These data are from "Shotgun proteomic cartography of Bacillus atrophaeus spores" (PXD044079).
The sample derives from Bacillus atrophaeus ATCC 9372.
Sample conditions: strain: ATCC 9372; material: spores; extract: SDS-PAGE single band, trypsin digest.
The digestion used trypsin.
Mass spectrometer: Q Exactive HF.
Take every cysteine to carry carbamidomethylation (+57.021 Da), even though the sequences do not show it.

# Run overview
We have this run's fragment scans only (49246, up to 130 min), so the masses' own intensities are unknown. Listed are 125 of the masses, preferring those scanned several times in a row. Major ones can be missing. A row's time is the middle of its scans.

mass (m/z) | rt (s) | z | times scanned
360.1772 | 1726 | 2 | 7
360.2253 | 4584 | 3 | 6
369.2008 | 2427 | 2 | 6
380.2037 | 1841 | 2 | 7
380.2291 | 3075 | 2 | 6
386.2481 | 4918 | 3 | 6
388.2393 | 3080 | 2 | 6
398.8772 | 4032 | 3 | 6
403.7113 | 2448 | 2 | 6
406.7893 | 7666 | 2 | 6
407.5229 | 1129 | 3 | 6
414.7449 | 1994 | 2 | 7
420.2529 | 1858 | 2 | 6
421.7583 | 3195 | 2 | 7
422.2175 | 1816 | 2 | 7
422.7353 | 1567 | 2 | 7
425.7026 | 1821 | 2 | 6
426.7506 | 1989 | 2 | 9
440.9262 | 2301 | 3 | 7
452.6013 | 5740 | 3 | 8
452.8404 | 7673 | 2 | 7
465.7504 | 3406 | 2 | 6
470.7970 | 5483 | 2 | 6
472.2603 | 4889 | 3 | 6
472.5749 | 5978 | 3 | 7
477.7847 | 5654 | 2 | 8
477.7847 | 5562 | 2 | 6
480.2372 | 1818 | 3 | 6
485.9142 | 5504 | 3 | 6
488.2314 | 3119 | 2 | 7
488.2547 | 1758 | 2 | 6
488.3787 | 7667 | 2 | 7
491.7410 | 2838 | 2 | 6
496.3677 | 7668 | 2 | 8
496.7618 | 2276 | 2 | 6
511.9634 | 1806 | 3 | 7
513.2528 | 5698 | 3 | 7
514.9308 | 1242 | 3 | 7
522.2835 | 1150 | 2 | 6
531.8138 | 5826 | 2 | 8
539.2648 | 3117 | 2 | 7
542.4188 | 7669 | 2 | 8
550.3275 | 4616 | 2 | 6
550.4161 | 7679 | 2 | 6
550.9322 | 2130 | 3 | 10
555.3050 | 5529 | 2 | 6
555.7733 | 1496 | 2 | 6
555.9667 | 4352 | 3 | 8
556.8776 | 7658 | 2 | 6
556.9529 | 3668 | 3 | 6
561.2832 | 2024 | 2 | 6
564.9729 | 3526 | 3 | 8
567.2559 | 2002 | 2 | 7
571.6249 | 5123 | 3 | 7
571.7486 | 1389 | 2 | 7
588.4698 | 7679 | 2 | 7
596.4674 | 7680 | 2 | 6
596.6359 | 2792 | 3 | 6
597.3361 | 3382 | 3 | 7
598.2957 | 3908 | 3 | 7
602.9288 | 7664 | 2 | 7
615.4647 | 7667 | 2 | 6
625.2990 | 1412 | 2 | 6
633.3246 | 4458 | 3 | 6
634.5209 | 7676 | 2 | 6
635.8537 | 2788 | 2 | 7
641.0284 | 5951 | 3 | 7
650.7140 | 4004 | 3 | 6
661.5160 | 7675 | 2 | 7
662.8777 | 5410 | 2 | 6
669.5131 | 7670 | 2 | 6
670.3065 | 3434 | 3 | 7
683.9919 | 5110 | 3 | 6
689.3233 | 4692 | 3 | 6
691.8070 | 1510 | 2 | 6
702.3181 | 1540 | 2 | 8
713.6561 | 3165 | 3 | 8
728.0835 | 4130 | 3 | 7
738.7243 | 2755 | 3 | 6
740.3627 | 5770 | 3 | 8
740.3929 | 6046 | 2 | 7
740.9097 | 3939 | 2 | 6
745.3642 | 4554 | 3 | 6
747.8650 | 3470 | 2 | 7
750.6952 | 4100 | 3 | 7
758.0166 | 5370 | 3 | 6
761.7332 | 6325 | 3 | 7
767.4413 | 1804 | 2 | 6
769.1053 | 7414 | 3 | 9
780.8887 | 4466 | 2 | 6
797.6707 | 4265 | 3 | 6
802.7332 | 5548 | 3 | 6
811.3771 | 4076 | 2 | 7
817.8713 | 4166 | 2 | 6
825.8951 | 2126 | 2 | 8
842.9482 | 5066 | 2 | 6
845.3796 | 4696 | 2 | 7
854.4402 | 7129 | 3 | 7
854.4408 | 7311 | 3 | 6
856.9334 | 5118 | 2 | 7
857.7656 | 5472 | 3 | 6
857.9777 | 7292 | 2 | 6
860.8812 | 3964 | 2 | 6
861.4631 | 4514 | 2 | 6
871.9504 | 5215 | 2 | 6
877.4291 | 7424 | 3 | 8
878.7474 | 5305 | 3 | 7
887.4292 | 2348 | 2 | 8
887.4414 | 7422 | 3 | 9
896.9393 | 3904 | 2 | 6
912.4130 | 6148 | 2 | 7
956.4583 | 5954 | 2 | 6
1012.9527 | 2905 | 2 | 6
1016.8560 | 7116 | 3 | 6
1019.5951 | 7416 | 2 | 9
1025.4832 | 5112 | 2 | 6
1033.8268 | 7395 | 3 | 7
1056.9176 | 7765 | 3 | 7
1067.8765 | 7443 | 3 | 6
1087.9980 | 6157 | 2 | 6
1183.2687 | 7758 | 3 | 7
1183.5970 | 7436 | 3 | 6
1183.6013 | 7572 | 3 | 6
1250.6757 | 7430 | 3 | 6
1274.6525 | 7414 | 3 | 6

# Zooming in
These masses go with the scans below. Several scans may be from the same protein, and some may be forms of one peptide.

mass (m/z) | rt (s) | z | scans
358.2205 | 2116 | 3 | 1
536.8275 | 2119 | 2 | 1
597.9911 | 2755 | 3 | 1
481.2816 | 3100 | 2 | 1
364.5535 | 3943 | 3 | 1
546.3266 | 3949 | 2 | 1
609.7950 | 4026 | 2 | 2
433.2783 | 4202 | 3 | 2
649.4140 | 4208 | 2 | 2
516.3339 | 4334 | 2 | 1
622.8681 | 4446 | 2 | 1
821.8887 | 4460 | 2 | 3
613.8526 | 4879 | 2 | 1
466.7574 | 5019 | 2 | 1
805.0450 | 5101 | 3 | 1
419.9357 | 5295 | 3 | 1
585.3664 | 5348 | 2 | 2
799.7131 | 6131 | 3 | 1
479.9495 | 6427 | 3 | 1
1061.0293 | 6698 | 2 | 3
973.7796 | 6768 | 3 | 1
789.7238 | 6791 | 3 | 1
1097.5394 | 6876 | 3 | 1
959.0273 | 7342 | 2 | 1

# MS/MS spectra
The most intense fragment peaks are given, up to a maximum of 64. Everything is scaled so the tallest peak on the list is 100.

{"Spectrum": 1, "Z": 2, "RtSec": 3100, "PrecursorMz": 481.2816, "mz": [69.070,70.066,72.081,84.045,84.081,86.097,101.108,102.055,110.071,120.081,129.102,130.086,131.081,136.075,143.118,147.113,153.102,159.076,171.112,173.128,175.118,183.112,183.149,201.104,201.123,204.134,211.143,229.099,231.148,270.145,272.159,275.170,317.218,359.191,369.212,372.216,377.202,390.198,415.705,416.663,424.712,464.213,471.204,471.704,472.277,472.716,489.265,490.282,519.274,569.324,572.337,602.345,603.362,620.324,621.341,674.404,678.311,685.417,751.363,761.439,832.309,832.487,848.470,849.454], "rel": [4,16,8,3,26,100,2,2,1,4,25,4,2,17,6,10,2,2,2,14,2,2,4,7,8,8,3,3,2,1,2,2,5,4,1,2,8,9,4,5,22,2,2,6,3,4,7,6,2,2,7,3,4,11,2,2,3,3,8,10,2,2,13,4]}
Peak identities: 147.113 y1+, 377.202 y3+, 490.282 y4+, 674.404 y6+, 761.439 y7+, 848.470 y8+, 201.123 b2+, 359.191 b4+, 472.277 b5+, 129.102 y1-H2O+, 130.086 y1-NH3+, 372.216 y7-H2O++, 183.112 b2-H2O+, 270.145 b3-H2O+, 173.128 a2+, 131.081 SA-CO internal, 159.076 SA internal, 272.159 SAL internal, 84.045 imm E-H2O, 84.081 imm K-NH3, 86.097 imm L/I, 101.108 imm K, 102.055 imm E
Possible peptides: {"ISSALITEK": 0.99}
Probably co-isolated: IPMTSDGLK (2+), giving 211.143 b2+, 317.218 y3+, 519.274 y5+, 620.324 y6+, 751.363 y7+

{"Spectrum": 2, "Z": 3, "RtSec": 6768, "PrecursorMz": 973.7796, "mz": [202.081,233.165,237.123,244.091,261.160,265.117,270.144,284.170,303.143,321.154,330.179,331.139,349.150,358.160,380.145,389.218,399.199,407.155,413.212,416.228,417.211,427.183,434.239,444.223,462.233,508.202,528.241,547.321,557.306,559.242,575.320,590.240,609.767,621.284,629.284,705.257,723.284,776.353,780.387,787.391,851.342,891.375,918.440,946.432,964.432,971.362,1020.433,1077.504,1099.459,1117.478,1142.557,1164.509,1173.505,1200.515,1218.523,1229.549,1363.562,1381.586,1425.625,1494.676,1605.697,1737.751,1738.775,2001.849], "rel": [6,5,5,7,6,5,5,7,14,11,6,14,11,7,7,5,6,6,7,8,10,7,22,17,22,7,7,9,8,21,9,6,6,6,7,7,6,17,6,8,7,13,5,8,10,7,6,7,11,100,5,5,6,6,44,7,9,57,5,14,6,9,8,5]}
Peak identities: 284.170 y2+, 413.212 y3+, 528.241 y4+, 629.284 y5+, 776.353 y6+, 891.375 y7+, 1020.433 y8+, 1117.478 y9+, 559.242 y9++, 1218.523 y10+, 609.767 y10++, 1381.586 y11+, 1494.676 y12+, 1737.751 y14+, 2001.849 y16+, 1229.549 y20++, 202.081 b3+, 349.150 b4+, 462.233 b5+, 575.320 b6+, 918.440 b9+, 1425.625 b13+, 1099.459 y9-H2O+, 1200.515 y10-H2O+, 1363.562 y11-H2O+, 1605.697 y13-NH3+, 1164.509 y19-NH3++, 331.139 b4-H2O+, 444.223 b5-H2O+, 557.306 b6-H2O+, 321.154 a4+, 434.239 a5+, 547.321 a6+, 233.165 FL-CO internal, 237.123 TY-CO internal, 244.091 DQ internal, 261.160 FL internal, 265.117 TY internal, 358.160 IED internal, 380.145 TYD internal, 407.155 YDQ internal, 508.202 TYDQ internal, 590.240 PEDFT internal
Possible peptides: {"GGSFLIEDVTYDQIYTPEDFTDEHK": 0.99}

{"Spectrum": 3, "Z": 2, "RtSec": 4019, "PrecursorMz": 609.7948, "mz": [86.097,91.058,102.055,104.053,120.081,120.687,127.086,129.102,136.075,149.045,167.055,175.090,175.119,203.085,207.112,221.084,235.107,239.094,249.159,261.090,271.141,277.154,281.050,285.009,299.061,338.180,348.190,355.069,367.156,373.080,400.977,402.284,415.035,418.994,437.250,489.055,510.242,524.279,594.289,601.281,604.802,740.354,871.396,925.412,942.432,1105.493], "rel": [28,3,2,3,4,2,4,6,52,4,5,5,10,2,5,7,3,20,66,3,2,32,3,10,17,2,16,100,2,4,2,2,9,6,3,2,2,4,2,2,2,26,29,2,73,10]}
Peak identities: 175.119 y1+, 338.180 y2+, 437.250 y3+, 524.279 y4+, 740.354 y6+, 871.396 y7+, 942.432 y8+, 1105.493 y9+, 277.154 b2+, 348.190 b3+, 594.289 y5-NH3+, 925.412 y8-NH3+, 249.159 a2+, 601.281 p-NH3++, 175.090 AM-CO internal, 203.085 AM internal, 207.112 YA-CO internal, 235.107 YA internal, 261.090 ME internal, 86.097 imm L/I, 102.055 imm E, 104.053 imm M, 136.075 imm Y
Possible peptides: {"LYAMESSVYR": 0.99}

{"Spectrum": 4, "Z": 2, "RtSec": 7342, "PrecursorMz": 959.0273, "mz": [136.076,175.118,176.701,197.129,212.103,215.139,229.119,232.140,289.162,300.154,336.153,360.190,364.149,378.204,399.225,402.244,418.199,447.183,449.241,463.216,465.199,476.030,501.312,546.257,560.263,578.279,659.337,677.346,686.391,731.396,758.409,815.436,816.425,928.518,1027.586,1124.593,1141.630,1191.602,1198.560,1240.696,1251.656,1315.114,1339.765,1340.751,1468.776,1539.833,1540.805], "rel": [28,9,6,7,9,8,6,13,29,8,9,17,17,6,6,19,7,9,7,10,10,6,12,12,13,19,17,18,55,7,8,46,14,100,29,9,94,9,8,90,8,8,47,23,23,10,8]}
Peak identities: 175.118 y1+, 232.140 y2+, 289.162 y3+, 402.244 y4+, 501.312 y5+, 686.391 y7+, 815.436 y8+, 928.518 y9+, 1027.586 y10+, 1141.630 y11+, 1240.696 y12+, 1339.765 y13+, 1539.833 y15+, 215.139 b2+, 378.204 b3+, 449.241 b4+, 578.279 b5+, 677.346 b6+, 1124.593 y11-NH3+, 197.129 b2-H2O+, 360.190 b3-H2O+, 659.337 b6-H2O+, 758.409 b7-H2O+, 229.119 EV internal, 300.154 AEV internal, 336.153 TYA internal, 364.149 YAE internal, 399.225 AEVV internal, 463.216 YAEV internal, 465.199 TYAE internal, 136.076 imm Y
Possible peptides: {"LTYAEVVNVIEGQVLGGR": 0.99}

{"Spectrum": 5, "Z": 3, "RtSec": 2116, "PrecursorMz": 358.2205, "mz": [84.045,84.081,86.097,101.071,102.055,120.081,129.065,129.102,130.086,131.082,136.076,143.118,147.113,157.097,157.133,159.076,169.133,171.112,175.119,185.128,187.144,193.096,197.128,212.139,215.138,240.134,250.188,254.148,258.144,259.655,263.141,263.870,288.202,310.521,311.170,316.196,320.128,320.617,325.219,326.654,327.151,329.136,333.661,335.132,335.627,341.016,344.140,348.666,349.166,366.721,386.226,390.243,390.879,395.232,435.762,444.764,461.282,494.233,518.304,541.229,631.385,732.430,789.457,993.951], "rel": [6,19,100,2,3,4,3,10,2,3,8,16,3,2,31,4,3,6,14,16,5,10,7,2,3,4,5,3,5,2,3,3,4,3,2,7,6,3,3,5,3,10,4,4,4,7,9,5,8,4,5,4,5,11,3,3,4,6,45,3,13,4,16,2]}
Peak identities: 175.119 y1+, 390.243 y3+, 461.282 y4+, 518.304 y5+, 259.655 y5++, 631.385 y6+, 316.196 y6++, 732.430 y7+, 366.721 y7++, 789.457 y8+, 395.232 y8++, 444.764 y9++, 185.128 b2+, 386.226 y8-H2O++, 435.762 y9-H2O++, 157.133 a2+, 101.071 GA-CO internal, 129.065 GA internal, 129.102 VG-CO internal, 131.082 GT-CO internal, 143.118 AV-CO internal, 157.097 VG internal, 159.076 GT internal, 171.112 AV internal, 187.144 TI-CO internal, 197.128 TI-H2O internal, 215.138 TI internal, 240.134 VGT-H2O internal, 258.144 VGT internal, 84.081 imm K-NH3, 86.097 imm L/I
Possible peptides: {"LAVGTIGASKR": 0.99}

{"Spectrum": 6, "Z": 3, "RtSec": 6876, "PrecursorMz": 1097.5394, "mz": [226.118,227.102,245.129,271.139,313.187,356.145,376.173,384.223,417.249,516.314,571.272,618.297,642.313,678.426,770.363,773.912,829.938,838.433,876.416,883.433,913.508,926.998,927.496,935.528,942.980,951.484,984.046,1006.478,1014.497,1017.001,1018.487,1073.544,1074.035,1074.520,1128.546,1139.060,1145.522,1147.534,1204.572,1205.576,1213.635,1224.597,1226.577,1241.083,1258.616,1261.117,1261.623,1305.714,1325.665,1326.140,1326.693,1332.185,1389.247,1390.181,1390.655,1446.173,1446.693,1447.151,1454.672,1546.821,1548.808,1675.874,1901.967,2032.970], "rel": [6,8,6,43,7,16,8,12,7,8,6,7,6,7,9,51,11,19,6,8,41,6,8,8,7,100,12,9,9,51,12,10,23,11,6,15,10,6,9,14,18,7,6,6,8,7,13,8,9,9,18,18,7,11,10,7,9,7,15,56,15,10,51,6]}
Peak identities: 678.426 y5+, 935.528 y7+, 1305.714 y11+, 1546.821 y14+, 773.912 y14++, 1675.874 y15+, 838.433 y15++, 1901.967 y17+, 951.484 y17++, 2032.970 y18+, 1017.001 y18++, 1073.544 y19++, 1139.060 y20++, 1204.572 y21++, 1261.117 y22++, 1325.665 y23++, 1390.181 y24++, 271.139 b3+, 384.223 b4+, 770.363 b7+, 1014.497 b9+, 1145.522 b10+, 1258.616 b11+, 942.980 y17-NH3++, 227.102 PE internal, 245.129 LM internal, 313.187 QAL internal, 356.145 PEE internal, 376.173 LMM internal, 1261.623 y22++ iso1
Possible peptides: {"AQALQEELMMLMPEEPGSGALEQEKYIVR": 0.99}

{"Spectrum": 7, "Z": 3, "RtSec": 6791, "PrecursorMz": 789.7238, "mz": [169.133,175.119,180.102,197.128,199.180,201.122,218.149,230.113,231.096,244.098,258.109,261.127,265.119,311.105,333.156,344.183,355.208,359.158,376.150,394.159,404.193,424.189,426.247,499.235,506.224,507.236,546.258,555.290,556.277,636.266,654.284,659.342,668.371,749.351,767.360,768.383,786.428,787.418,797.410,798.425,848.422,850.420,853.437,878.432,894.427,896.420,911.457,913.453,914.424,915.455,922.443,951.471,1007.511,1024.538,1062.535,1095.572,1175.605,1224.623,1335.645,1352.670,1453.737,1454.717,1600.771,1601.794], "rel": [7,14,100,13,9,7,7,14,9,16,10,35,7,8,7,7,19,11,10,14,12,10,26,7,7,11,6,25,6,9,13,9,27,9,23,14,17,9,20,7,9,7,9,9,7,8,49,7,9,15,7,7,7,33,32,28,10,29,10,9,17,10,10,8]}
Peak identities: 218.149 y2+, 355.208 y3+, 426.247 y4+, 555.290 y5+, 668.371 y6+, 797.410 y7+, 911.457 y8+, 1024.538 y9+, 1095.572 y10+, 1224.623 y11+, 1352.670 y12+, 1453.737 y13+, 1600.771 y14+, 261.127 b2+, 424.189 b3+, 654.284 b5+, 767.360 b6+, 914.424 b7+, 201.122 y2-NH3+, 894.427 y8-NH3+, 1007.511 y9-NH3+, 1335.645 y12-NH3+, 848.422 y15-H2O++, 913.453 y16-NH3++, 197.128 b2-CH4SO+, 507.236 b4-H2O+, 636.266 b5-H2O+, 749.351 b6-H2O+, 896.420 b7-H2O+, 768.383 p-CH4SO+++, 230.113 TQ internal, 231.096 TE internal, 258.109 QE internal, 265.119 YT internal, 311.105 M[Oxidation]Y internal, 344.183 TEI internal, 359.158 TQE internal, 376.150 YTE-H2O internal, 394.159 YTE internal, 506.224 FTQE internal
Possible peptides: {"LM[Oxidation]YTEIFTQEALNEIEAHAK": 0.99}
Probably co-isolated: FANAIFEPLWTNR (2+), giving 175.119 y1+, 333.156 b3+, 404.193 b4+, 786.428 y6+, 1062.535 y8+

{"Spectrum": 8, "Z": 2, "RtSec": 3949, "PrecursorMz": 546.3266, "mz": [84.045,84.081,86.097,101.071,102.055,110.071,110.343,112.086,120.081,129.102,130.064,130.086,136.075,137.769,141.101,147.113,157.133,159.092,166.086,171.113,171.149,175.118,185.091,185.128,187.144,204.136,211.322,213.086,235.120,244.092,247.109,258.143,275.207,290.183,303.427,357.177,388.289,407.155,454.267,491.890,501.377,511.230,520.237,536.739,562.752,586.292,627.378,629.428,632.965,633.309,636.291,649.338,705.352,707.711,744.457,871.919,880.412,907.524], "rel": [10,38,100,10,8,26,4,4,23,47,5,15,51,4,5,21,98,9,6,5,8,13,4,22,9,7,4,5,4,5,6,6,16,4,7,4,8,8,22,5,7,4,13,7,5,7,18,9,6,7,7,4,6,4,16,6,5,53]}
Peak identities: 147.113 y1+, 275.207 y2+, 388.289 y3+, 501.377 y4+, 629.428 y5+, 744.457 y6+, 907.524 y7+, 454.267 y7++, 185.128 b2+, 129.102 y1-H2O+, 130.086 y1-NH3+, 157.133 a2+, 244.092 DQ internal, 357.177 DQL internal, 407.155 YDQ internal, 520.237 IYDQ internal, 84.045 imm Q-NH3, 84.081 imm K-NH3, 86.097 imm L/I, 101.071 imm Q, 136.075 imm Y
Possible peptides: {"AIYDQLIKK": 0.99}

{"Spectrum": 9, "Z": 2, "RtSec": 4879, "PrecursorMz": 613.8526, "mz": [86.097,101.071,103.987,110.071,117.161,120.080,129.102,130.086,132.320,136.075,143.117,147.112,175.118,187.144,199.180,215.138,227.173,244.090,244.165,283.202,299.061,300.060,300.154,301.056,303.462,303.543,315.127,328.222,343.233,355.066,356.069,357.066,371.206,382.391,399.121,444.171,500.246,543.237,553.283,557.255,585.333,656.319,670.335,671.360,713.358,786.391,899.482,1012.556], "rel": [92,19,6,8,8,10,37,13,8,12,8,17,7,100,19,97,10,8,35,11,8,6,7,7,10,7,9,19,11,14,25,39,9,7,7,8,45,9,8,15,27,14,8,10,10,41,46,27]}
Peak identities: 147.112 y1+, 244.165 y2+, 343.233 y3+, 786.391 y7+, 899.482 y8+, 1012.556 y9+, 215.138 b2+, 328.222 b3+, 129.102 y1-H2O+, 130.086 y1-NH3+, 187.144 a2+, 199.180 LI-CO internal, 227.173 LI internal, 244.090 DQ internal, 300.154 AEV internal, 315.127 DQA internal, 444.171 DQAE internal, 86.097 imm L/I, 101.071 imm Q
Possible peptides: {"TLILDQAEVPK": 0.99}

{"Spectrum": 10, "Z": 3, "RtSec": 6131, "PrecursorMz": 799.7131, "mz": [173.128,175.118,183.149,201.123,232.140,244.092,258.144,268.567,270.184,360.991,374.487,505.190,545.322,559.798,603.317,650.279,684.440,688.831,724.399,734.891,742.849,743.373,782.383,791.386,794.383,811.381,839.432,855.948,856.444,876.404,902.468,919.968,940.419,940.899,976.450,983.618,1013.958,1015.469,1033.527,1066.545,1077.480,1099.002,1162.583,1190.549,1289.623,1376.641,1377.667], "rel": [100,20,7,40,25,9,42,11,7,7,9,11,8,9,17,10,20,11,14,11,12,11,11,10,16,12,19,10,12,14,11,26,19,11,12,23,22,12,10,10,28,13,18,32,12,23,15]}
Peak identities: 175.118 y1+, 232.140 y2+, 603.317 y5+, 1077.480 y9+, 1190.549 y10+, 1289.623 y11+, 1376.641 y12+, 688.831 y12++, 811.381 y14++, 940.419 y16++, 1013.958 y17++, 1099.002 y19++, 201.123 b2+, 258.144 b3+, 173.128 a2+, 244.092 EN internal
Possible peptides: {"TVGLFEENMSVLTEEDQKDGR": 0.99}

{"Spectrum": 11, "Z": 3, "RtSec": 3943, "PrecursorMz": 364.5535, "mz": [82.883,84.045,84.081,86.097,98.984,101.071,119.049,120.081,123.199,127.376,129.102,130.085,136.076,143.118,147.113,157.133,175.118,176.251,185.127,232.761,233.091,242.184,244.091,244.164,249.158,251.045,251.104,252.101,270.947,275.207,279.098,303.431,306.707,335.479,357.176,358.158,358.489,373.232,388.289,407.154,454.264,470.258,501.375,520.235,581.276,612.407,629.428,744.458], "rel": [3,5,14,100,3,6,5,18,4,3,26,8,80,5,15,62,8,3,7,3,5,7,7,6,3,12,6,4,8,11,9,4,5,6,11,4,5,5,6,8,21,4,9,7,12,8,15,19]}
Same neutral mass as scan 8, at another charge and at about the same time. Shared peaks include that scan's b2+, y1+, y2+, y3+, y4+, y5+, y6+ and y7++.
Peak identities: 147.113 y1+, 275.207 y2+, 388.289 y3+, 501.375 y4+, 629.428 y5+, 744.458 y6+, 454.264 y7++, 185.127 b2+, 129.102 y1-H2O+, 130.085 y1-NH3+, 612.407 y5-NH3+, 306.707 y5-NH3++, 157.133 a2+, 242.184 IK internal, 244.091 DQ internal, 251.104 YD-CO internal, 279.098 YD internal, 357.176 DQL internal, 407.154 YDQ internal, 470.258 DQLI internal, 520.235 IYDQ internal, 84.045 imm Q-NH3, 84.081 imm K-NH3, 86.097 imm L/I, 101.071 imm Q, 136.076 imm Y
Possible peptides: {"AIYDQLIKK": 0.99}

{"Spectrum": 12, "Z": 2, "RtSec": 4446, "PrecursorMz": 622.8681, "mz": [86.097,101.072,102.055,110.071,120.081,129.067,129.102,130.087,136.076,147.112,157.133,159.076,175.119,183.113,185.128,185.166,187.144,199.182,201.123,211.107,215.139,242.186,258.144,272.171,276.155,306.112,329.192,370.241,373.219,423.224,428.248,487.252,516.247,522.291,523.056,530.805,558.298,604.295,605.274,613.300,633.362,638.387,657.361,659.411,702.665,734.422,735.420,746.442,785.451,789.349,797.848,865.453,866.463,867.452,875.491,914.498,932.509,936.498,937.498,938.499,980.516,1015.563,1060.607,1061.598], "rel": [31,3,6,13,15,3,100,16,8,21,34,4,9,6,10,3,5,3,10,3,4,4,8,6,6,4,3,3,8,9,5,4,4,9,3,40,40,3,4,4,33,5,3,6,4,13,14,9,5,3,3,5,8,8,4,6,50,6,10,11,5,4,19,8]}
Peak identities: 147.112 y1+, 276.155 y2+, 423.224 y3+, 633.362 y5+, 746.442 y6+, 875.491 y7+, 932.509 y8+, 1060.607 y9+, 530.805 y9++, 185.128 b2+, 370.241 b4+, 129.102 y1-H2O+, 130.087 y1-NH3+, 258.144 y2-H2O+, 914.498 y8-H2O+, 522.291 y9-NH3++, 157.133 a2+, 242.186 IK internal, 428.248 IKGE internal, 487.252 PLFE internal, 86.097 imm L/I, 102.055 imm E, 120.081 imm F
Possible peptides: {"AIKGELPLFEK": 0.99}
Probably co-isolated: TGM[Oxidation]AMTFITPR (2+), giving 159.076 b2+, 175.119 y1+, 272.171 y2+, 306.112 b3+, 373.219 y3+, 734.422 y6+, 865.453 y7+, 936.498 y8+

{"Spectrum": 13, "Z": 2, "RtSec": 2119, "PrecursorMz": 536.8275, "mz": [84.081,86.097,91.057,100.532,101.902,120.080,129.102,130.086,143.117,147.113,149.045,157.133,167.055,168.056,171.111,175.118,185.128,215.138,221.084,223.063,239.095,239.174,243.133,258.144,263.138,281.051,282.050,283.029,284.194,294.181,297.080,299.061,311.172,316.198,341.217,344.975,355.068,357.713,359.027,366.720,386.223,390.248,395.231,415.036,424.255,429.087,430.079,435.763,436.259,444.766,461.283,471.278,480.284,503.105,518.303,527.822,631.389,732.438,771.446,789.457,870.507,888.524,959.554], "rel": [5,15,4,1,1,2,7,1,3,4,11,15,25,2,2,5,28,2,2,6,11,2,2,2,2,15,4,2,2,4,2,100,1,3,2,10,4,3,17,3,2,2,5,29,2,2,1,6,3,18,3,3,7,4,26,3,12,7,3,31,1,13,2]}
The same neutral mass as scan 5, in a different charge state and at about the same time. Recurring here: scan 5's y5+, y6+, y6++, y7+, y7++, y8+, y8++ and y9++.
Peak identities: 175.118 y1+, 390.248 y3+, 461.283 y4+, 518.303 y5+, 631.389 y6+, 316.198 y6++, 732.438 y7+, 366.720 y7++, 789.457 y8+, 395.231 y8++, 888.524 y9+, 444.766 y9++, 959.554 y10+, 480.284 y10++, 185.128 b2+, 284.194 b3+, 341.217 b4+, 357.713 y7-H2O++, 771.446 y8-H2O+, 386.223 y8-H2O++, 870.507 y9-H2O+, 435.763 y9-H2O++, 436.259 y9-NH3++, 471.278 y10-H2O++, 424.255 b5-H2O+, 157.133 a2+, 527.822 p-H2O++, 143.117 AV-CO internal, 171.111 AV internal, 215.138 TI internal, 258.144 VGT internal, 84.081 imm K-NH3, 86.097 imm L/I
Possible peptides: {"LAVGTIGASKR": 0.99}

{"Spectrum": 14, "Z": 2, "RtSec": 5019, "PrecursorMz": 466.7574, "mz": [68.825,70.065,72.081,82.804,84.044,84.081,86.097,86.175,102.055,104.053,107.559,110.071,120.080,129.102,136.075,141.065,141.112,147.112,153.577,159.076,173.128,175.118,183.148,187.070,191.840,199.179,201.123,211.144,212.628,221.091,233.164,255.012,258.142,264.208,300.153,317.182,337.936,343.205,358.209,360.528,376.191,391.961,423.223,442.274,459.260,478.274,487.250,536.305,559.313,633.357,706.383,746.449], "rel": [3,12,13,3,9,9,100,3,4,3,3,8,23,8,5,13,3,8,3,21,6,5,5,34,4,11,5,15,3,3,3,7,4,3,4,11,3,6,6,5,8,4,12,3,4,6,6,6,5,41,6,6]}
Against scan 12, this peptide measures about 312.22 Da lighter. Shared peaks include scan 12's y1+, y3+ and y5+.
Peak identities: 147.112 y1+, 423.223 y3+, 536.305 y4+, 633.357 y5+, 317.182 y5++, 187.070 b2+, 300.153 b3+, 129.102 y1-H2O+, 258.142 y2-H2O+, 159.076 a2+, 183.148 LP-CO internal, 211.144 LP internal, 358.209 PLF internal, 487.250 PLFE internal, 70.065 imm P, 84.044 imm E-H2O, 84.081 imm K-NH3, 86.097 imm L/I, 102.055 imm E, 120.080 imm F
Possible peptides: {"GELPLFEK": 0.99}

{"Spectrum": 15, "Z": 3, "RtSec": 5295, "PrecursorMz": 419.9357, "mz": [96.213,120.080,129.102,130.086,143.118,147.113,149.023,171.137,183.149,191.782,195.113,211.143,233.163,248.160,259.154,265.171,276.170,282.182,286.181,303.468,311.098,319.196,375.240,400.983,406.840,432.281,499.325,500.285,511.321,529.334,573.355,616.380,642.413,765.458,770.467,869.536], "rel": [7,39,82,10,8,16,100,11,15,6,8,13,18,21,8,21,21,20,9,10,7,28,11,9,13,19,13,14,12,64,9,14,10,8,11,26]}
Peak identities: 147.113 y1+, 248.160 y2+, 319.196 y3+, 432.281 y4+, 529.334 y5+, 265.171 y5++, 642.413 y6+, 770.467 y7+, 869.536 y8+, 499.325 y9++, 616.380 b5+, 129.102 y1-H2O+, 130.086 y1-NH3+, 511.321 y5-H2O+, 233.163 a2+, 183.149 LP-CO internal, 211.143 LP internal, 276.170 FK internal, 282.182 PLA internal, 375.240 FKV internal, 120.080 imm F
Possible peptides: {"LFKVQLPLATK": 0.99}

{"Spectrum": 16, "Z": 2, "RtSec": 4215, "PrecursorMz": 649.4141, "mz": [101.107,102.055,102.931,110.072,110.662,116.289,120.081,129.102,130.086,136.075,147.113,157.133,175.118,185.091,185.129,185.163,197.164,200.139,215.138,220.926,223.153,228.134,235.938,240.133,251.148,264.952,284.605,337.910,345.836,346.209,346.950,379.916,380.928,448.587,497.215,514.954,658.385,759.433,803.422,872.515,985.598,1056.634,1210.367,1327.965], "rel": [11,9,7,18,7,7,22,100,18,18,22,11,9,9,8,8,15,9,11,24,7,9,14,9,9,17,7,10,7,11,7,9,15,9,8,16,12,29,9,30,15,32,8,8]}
Peak identities: 147.113 y1+, 346.209 y3+, 658.385 y7+, 759.433 y8+, 872.515 y9+, 985.598 y10+, 1056.634 y11+, 129.102 y1-H2O+, 130.086 y1-NH3+, 101.107 a1+
Possible peptides: {"KIALLTAGLAAQK": 0.99}

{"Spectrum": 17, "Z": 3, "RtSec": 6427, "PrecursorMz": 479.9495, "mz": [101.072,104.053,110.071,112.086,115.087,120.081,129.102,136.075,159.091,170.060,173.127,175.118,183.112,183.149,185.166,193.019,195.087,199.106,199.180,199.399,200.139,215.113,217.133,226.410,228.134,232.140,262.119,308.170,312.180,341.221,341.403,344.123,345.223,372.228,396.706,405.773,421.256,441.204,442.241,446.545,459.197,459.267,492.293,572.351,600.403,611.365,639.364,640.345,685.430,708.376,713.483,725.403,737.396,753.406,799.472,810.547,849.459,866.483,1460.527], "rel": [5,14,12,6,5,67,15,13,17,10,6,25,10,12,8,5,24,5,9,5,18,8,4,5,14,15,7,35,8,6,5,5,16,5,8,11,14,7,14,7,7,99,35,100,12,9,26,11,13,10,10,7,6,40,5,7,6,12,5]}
Peak identities: 175.118 y1+, 232.140 y2+, 345.223 y3+, 459.267 y4+, 572.351 y5+, 685.430 y6+, 799.472 y7+, 195.087 b2+, 308.170 b3+, 421.256 b4+, 492.293 b5+, 639.364 b6+, 753.406 b7+, 866.483 b8+, 215.113 y2-NH3+, 442.241 y4-NH3+, 849.459 b8-NH3+, 611.365 a6+, 725.403 a7+, 200.139 NI-CO internal, 228.134 NI internal, 262.119 FN internal, 110.071 imm H, 112.086 imm R-NH3, 120.081 imm F
Possible peptides: {"GHIIAFNILNIGR": 0.99}

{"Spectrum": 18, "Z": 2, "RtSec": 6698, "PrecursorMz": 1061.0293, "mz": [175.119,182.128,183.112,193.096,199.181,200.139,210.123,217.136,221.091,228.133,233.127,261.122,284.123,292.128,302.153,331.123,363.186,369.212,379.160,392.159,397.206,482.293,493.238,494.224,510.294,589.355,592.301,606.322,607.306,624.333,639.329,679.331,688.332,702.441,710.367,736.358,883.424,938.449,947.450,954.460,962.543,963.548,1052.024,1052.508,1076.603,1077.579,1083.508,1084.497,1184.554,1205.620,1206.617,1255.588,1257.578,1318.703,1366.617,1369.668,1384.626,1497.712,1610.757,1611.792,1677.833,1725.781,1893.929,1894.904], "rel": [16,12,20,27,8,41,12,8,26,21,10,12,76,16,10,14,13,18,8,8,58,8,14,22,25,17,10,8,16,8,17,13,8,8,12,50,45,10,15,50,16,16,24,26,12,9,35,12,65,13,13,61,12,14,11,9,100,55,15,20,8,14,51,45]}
Peak identities: 175.119 y1+, 592.301 y5+, 679.331 y6+, 736.358 y7+, 883.424 y8+, 954.460 y9+, 1083.508 y10+, 1184.554 y11+, 1255.588 y12+, 1384.626 y13+, 1497.712 y14+, 1893.929 y18+, 947.450 y18++, 228.133 b2+, 624.333 b6+, 1366.617 y13-H2O+, 938.449 y18-H2O++, 210.123 b2-H2O+, 493.238 b5-H2O+, 494.224 b5-NH3+, 606.322 b6-H2O+, 607.306 b6-NH3+, 200.139 a2+, 1052.024 p-H2O++, 1052.508 p-NH3++, 284.123 PAD internal, 292.128 FGS internal, 397.206 PADL internal, 510.294 PADLI internal, 639.329 PADLIE internal
Possible peptides: {"QVPADLIEATEAFGSTTSQR": 0.99}

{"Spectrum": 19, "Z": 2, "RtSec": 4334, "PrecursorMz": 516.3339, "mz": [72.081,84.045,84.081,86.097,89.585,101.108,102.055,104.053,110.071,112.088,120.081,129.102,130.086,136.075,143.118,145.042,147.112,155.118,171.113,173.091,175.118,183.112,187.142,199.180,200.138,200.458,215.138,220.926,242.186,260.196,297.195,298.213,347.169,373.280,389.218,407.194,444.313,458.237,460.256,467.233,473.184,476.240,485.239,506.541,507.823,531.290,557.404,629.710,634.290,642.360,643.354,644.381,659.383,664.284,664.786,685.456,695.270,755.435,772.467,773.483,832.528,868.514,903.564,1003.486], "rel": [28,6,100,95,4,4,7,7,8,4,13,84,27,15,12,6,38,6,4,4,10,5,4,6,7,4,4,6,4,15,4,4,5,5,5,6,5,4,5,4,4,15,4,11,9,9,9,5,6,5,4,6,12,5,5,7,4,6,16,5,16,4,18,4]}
Peak identities: 147.112 y1+, 260.196 y2+, 373.280 y3+, 444.313 y4+, 557.404 y5+, 685.456 y6+, 832.528 y7+, 903.564 y8+, 200.138 b2+, 659.383 b6+, 772.467 b7+, 129.102 y1-H2O+, 130.086 y1-NH3+, 242.186 y2-H2O+, 183.112 b2-NH3+, 458.237 b4-NH3+, 642.360 b6-NH3+, 755.435 b7-NH3+, 101.108 a1+, 507.823 p-NH3++, 298.213 LAI internal, 347.169 AFQ internal, 389.218 FQL internal, 460.256 AFQL internal, 84.045 imm Q-NH3, 84.081 imm K-NH3, 86.097 imm L/I, 120.081 imm F
Possible peptides: {"KAFQLAILK": 0.99}

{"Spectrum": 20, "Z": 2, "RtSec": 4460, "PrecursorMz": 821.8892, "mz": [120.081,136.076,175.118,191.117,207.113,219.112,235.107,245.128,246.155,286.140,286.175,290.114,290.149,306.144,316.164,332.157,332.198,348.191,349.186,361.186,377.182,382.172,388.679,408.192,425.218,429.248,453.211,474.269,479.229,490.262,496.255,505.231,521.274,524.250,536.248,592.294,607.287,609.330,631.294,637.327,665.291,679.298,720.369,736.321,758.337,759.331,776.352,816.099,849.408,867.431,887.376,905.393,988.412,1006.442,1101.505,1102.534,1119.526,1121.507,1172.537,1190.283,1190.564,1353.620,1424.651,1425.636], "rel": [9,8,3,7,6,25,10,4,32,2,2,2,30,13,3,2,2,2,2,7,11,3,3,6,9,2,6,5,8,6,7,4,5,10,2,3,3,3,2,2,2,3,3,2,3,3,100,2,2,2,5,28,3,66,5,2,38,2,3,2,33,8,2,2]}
Peak identities: 175.118 y1+, 246.155 y2+, 361.186 y3+, 505.231 y5+, 679.298 y7+, 776.352 y8+, 388.679 y8++, 905.393 y9+, 1006.442 y10+, 1119.526 y11+, 1190.564 y12+, 1353.620 y13+, 1424.651 y14+, 219.112 b2+, 290.149 b3+, 453.211 b4+, 524.250 b5+, 637.327 b6+, 867.431 b8+, 758.337 y8-H2O+, 759.331 y8-NH3+, 887.376 y9-H2O+, 1101.505 y11-H2O+, 720.369 b7-H2O+, 849.408 b8-H2O+, 191.117 a2+, 425.218 a4+, 496.255 a5+, 207.113 AY-CO internal, 235.107 AY internal, 286.175 ALT internal, 306.144 AAY internal, 348.191 YAL internal, 377.182 AAYA internal, 120.081 imm F, 136.076 imm Y
Possible peptides: {"FAAYALTEPSSGSDAR": 0.99}

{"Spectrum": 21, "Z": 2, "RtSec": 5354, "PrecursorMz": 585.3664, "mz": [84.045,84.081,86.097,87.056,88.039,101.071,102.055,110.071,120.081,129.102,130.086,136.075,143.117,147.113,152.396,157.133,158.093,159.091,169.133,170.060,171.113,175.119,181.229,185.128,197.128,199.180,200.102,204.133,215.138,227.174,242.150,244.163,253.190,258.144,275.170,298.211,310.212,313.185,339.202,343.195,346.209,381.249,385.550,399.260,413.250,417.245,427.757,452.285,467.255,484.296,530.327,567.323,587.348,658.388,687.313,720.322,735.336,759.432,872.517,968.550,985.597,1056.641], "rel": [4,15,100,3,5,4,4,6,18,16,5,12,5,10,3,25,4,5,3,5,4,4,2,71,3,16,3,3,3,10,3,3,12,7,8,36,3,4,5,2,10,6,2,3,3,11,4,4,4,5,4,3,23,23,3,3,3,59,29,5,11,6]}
Against scan 16, this peptide measures about 128.10 Da lighter. The peaks in common include that scan's y1+, y3+, y7+, y8+, y9+, y10+ and y11+.
Peak identities: 147.113 y1+, 275.170 y2+, 346.209 y3+, 417.245 y4+, 530.327 y5+, 587.348 y6+, 658.388 y7+, 759.432 y8+, 872.517 y9+, 985.597 y10+, 1056.641 y11+, 185.128 b2+, 298.211 b3+, 129.102 y1-H2O+, 130.086 y1-NH3+, 258.144 y2-NH3+, 427.757 y9-H2O++, 484.296 y10-H2O++, 157.133 a2+, 143.117 GL-CO internal, 171.113 GL internal, 197.128 LT-H2O internal, 199.180 LL-CO internal, 200.102 AQ internal, 215.138 LT internal, 227.174 LL internal, 242.150 AGL internal, 313.185 AGLA internal, 343.195 LTAG internal, 399.260 ALLT internal, 84.045 imm Q-NH3, 84.081 imm K-NH3, 86.097 imm L/I, 101.071 imm Q
Possible peptides: {"IALLTAGLAAQK": 0.99}

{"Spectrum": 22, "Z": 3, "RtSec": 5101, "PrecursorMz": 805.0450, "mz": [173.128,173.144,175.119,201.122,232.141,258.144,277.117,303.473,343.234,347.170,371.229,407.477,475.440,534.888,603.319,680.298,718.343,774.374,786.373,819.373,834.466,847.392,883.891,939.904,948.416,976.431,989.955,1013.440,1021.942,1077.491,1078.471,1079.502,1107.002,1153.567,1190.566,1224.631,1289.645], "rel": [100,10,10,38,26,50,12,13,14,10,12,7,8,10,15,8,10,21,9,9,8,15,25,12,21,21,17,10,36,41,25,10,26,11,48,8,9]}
Against scan 10, the neutral mass is about 16.00 Da heavier. Recurring here: that scan's b2+, b3+, y1+, y2+, y5+, y9+, y10+ and y11+. Shifted by that mass, divided by the ion's charge: that scan's y14++ to 819.373, y16++ to 948.416, y17++ to 1021.942, y19++ to 1107.002.
Peak identities: 175.119 y1+, 232.141 y2+, 347.170 y3+, 603.319 y5+, 718.343 y6+, 847.392 y7+, 976.431 y8+, 1077.491 y9+, 1190.566 y10+, 1289.645 y11+, 819.373 y14++, 883.891 y15++, 948.416 y16++, 1021.942 y17++, 1107.002 y19++, 201.122 b2+, 258.144 b3+, 371.229 b4+, 939.904 y16-NH3++, 989.955 y17-CH4SO++, 1013.440 y17-NH3++, 173.128 a2+, 343.234 a4+, 277.117 FE internal
Possible peptides: {"TVGLFEENM[Oxidation]SVLTEEDQKDGR": 0.99}

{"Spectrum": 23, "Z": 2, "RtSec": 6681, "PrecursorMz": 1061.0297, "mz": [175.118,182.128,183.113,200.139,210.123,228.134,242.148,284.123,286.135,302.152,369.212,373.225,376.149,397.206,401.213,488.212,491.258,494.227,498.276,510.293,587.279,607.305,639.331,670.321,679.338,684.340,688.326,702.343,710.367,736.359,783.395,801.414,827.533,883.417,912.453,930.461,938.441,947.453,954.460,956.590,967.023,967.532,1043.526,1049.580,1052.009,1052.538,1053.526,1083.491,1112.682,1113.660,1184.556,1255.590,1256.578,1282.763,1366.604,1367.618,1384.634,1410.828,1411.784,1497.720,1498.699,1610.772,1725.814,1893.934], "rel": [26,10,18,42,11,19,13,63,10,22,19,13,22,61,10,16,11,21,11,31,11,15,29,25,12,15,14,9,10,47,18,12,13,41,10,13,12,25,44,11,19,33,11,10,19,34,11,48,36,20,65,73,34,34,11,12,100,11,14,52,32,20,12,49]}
Same precursor as scan 18 and at about the same time. The peaks in common include that scan's y9+, y10+, y11+, y12+, y13+, y14+, y18+ and y18++.
Peak identities: 175.118 y1+, 491.258 y4+, 679.338 y6+, 736.359 y7+, 883.417 y8+, 954.460 y9+, 1083.491 y10+, 1184.556 y11+, 1255.590 y12+, 1384.634 y13+, 1497.720 y14+, 1725.814 y16+, 1893.934 y18+, 947.453 y18++, 228.134 b2+, 1366.604 y13-H2O+, 1367.618 y13-NH3+, 210.123 b2-H2O+, 494.227 b5-NH3+, 607.305 b6-NH3+, 200.139 a2+, 1052.009 p-H2O++, 284.123 PAD internal, 397.206 PADL internal, 510.293 PADLI internal, 639.331 PADLIE internal
Possible peptides: {"QVPADLIEATEAFGSTTSQR": 0.99}

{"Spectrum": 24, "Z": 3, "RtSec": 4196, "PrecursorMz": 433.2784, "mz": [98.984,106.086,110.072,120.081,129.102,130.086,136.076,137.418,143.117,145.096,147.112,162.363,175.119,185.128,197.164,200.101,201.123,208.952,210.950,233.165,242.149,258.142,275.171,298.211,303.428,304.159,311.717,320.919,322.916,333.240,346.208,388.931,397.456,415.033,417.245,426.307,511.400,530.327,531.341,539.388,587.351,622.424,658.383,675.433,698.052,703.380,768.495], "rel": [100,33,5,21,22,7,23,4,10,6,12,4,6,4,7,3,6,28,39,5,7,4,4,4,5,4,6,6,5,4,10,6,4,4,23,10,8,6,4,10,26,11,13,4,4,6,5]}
The same neutral mass as scan 16, at another charge and at about the same time. Recurring here: that scan's y1+, y3+ and y7+.
Peak identities: 147.112 y1+, 275.171 y2+, 346.208 y3+, 417.245 y4+, 530.327 y5+, 587.351 y6+, 658.383 y7+, 426.307 b4+, 539.388 b5+, 768.495 b8+, 129.102 y1-H2O+, 130.086 y1-NH3+, 258.142 y2-NH3+, 622.424 b6-H2O+, 311.717 b6-H2O++, 242.149 AGL internal, 298.211 IAL internal
Possible peptides: {"KIALLTAGLAAQK": 0.99}

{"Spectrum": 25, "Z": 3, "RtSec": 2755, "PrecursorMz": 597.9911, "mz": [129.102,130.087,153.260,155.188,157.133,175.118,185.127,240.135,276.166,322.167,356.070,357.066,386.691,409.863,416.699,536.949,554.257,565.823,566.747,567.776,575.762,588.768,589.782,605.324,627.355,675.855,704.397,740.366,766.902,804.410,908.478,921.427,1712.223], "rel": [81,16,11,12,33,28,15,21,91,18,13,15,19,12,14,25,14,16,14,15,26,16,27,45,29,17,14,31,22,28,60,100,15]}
Peak identities: 175.118 y1+, 605.324 y5+, 704.397 y6+, 908.478 y8+, 675.855 y12++, 740.366 y13++, 804.410 y14++, 185.127 b2+, 157.133 a2+
Possible peptides: {"AIKEAENKGFVSTIER": 0.90}

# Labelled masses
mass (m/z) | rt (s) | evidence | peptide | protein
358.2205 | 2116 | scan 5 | LAVGTIGASKR | FAD dependent acyl-CoA dehydrogenase (A0ABN3ZFG1)
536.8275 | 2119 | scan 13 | LAVGTIGASKR | FAD dependent acyl-CoA dehydrogenase (A0ABN3ZFG1)
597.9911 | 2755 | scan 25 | AIKEAENKGFVSTIER | Transcriptional regulator (A0ABM5M010)
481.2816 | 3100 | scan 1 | ISSALITEK | FAD dependent acyl-CoA dehydrogenase (A0ABN3ZFG1)
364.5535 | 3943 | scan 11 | AIYDQLIKK | Transcriptional regulator (A0ABM5M010)
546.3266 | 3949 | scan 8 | AIYDQLIKK | Transcriptional regulator (A0ABM5M010)
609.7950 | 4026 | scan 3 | LYAMESSVYR | FAD dependent acyl-CoA dehydrogenase (A0ABN3ZFG1)
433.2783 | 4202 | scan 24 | KIALLTAGLAAQK | FAD dependent acyl-CoA dehydrogenase (A0ABN3ZFG1)
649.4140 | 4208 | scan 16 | KIALLTAGLAAQK | FAD dependent acyl-CoA dehydrogenase (A0ABN3ZFG1)
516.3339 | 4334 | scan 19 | KAFQLAILK | Nucleic acid methyltransferase (A0ABM5LZT5)
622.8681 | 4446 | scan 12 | AIKGELPLFEK | FAD dependent acyl-CoA dehydrogenase (A0ABN3ZFG1)
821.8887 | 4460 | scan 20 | FAAYALTEPSSGSDAR | FAD dependent acyl-CoA dehydrogenase (A0ABN3ZFG1)
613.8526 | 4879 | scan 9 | TLILDQAEVPK | FAD dependent acyl-CoA dehydrogenase (A0ABN3ZFG1)
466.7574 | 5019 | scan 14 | GELPLFEK | FAD dependent acyl-CoA dehydrogenase (A0ABN3ZFG1)
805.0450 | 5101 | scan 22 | TVGLFEENM[Oxidation]SVLTEEDQKDGR | FAD dependent acyl-CoA dehydrogenase (A0ABN3ZFG1)
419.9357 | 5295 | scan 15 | LFKVQLPLATK | Glycine betaine ABC transporter (Permease) (A0ABM5M490)
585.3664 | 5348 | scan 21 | IALLTAGLAAQK | FAD dependent acyl-CoA dehydrogenase (A0ABN3ZFG1)
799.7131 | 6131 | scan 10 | TVGLFEENMSVLTEEDQKDGR | FAD dependent acyl-CoA dehydrogenase (A0ABN3ZFG1)
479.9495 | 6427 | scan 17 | GHIIAFNILNIGR | FAD dependent acyl-CoA dehydrogenase (A0ABN3ZFG1)
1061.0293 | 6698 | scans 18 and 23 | QVPADLIEATEAFGSTTSQR | Glycine betaine ABC transporter (Permease) (A0ABM5M490)
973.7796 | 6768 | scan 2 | GGSFLIEDVTYDQIYTPEDFTDEHK | FAD dependent acyl-CoA dehydrogenase (A0ABN3ZFG1)
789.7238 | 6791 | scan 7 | LM[Oxidation]YTEIFTQEALNEIEAHAK | FAD dependent acyl-CoA dehydrogenase (A0ABN3ZFG1)
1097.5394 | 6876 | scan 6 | AQALQEELMMLMPEEPGSGALEQEKYIVR | FAD dependent acyl-CoA dehydrogenase (A0ABN3ZFG1)
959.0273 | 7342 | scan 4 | LTYAEVVNVIEGQVLGGR | Transcriptional regulator (A0ABM5M010)

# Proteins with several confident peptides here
- Scans 1, 2, 3, 5, 6, 7, 9, 10, 12, 13, 14, 16, 17, 20, 21, 22 and 24: 14 peptides of FAD dependent acyl-CoA dehydrogenase (BATR1942_14330, A0ABN3ZFG1). These scans cover residues 11-35, 93-101, 145-160, 234-244, 254-266, 269-279, 315-345, 423-462, 466-478 and 526-545 of its 594 residues.
- Scans 4, 8, 11 and 25: 3 peptides of Transcriptional regulator (BATR1942_12430, A0ABM5M010). These scans cover residues 40-55, 72-89 and 178-186 of its 439 residues.
- Scans 15, 18 and 23: 2 peptides of Glycine betaine ABC transporter (Permease) (BATR1942_20140, A0ABM5M490). These scans cover residues 177-207 of its 282 residues.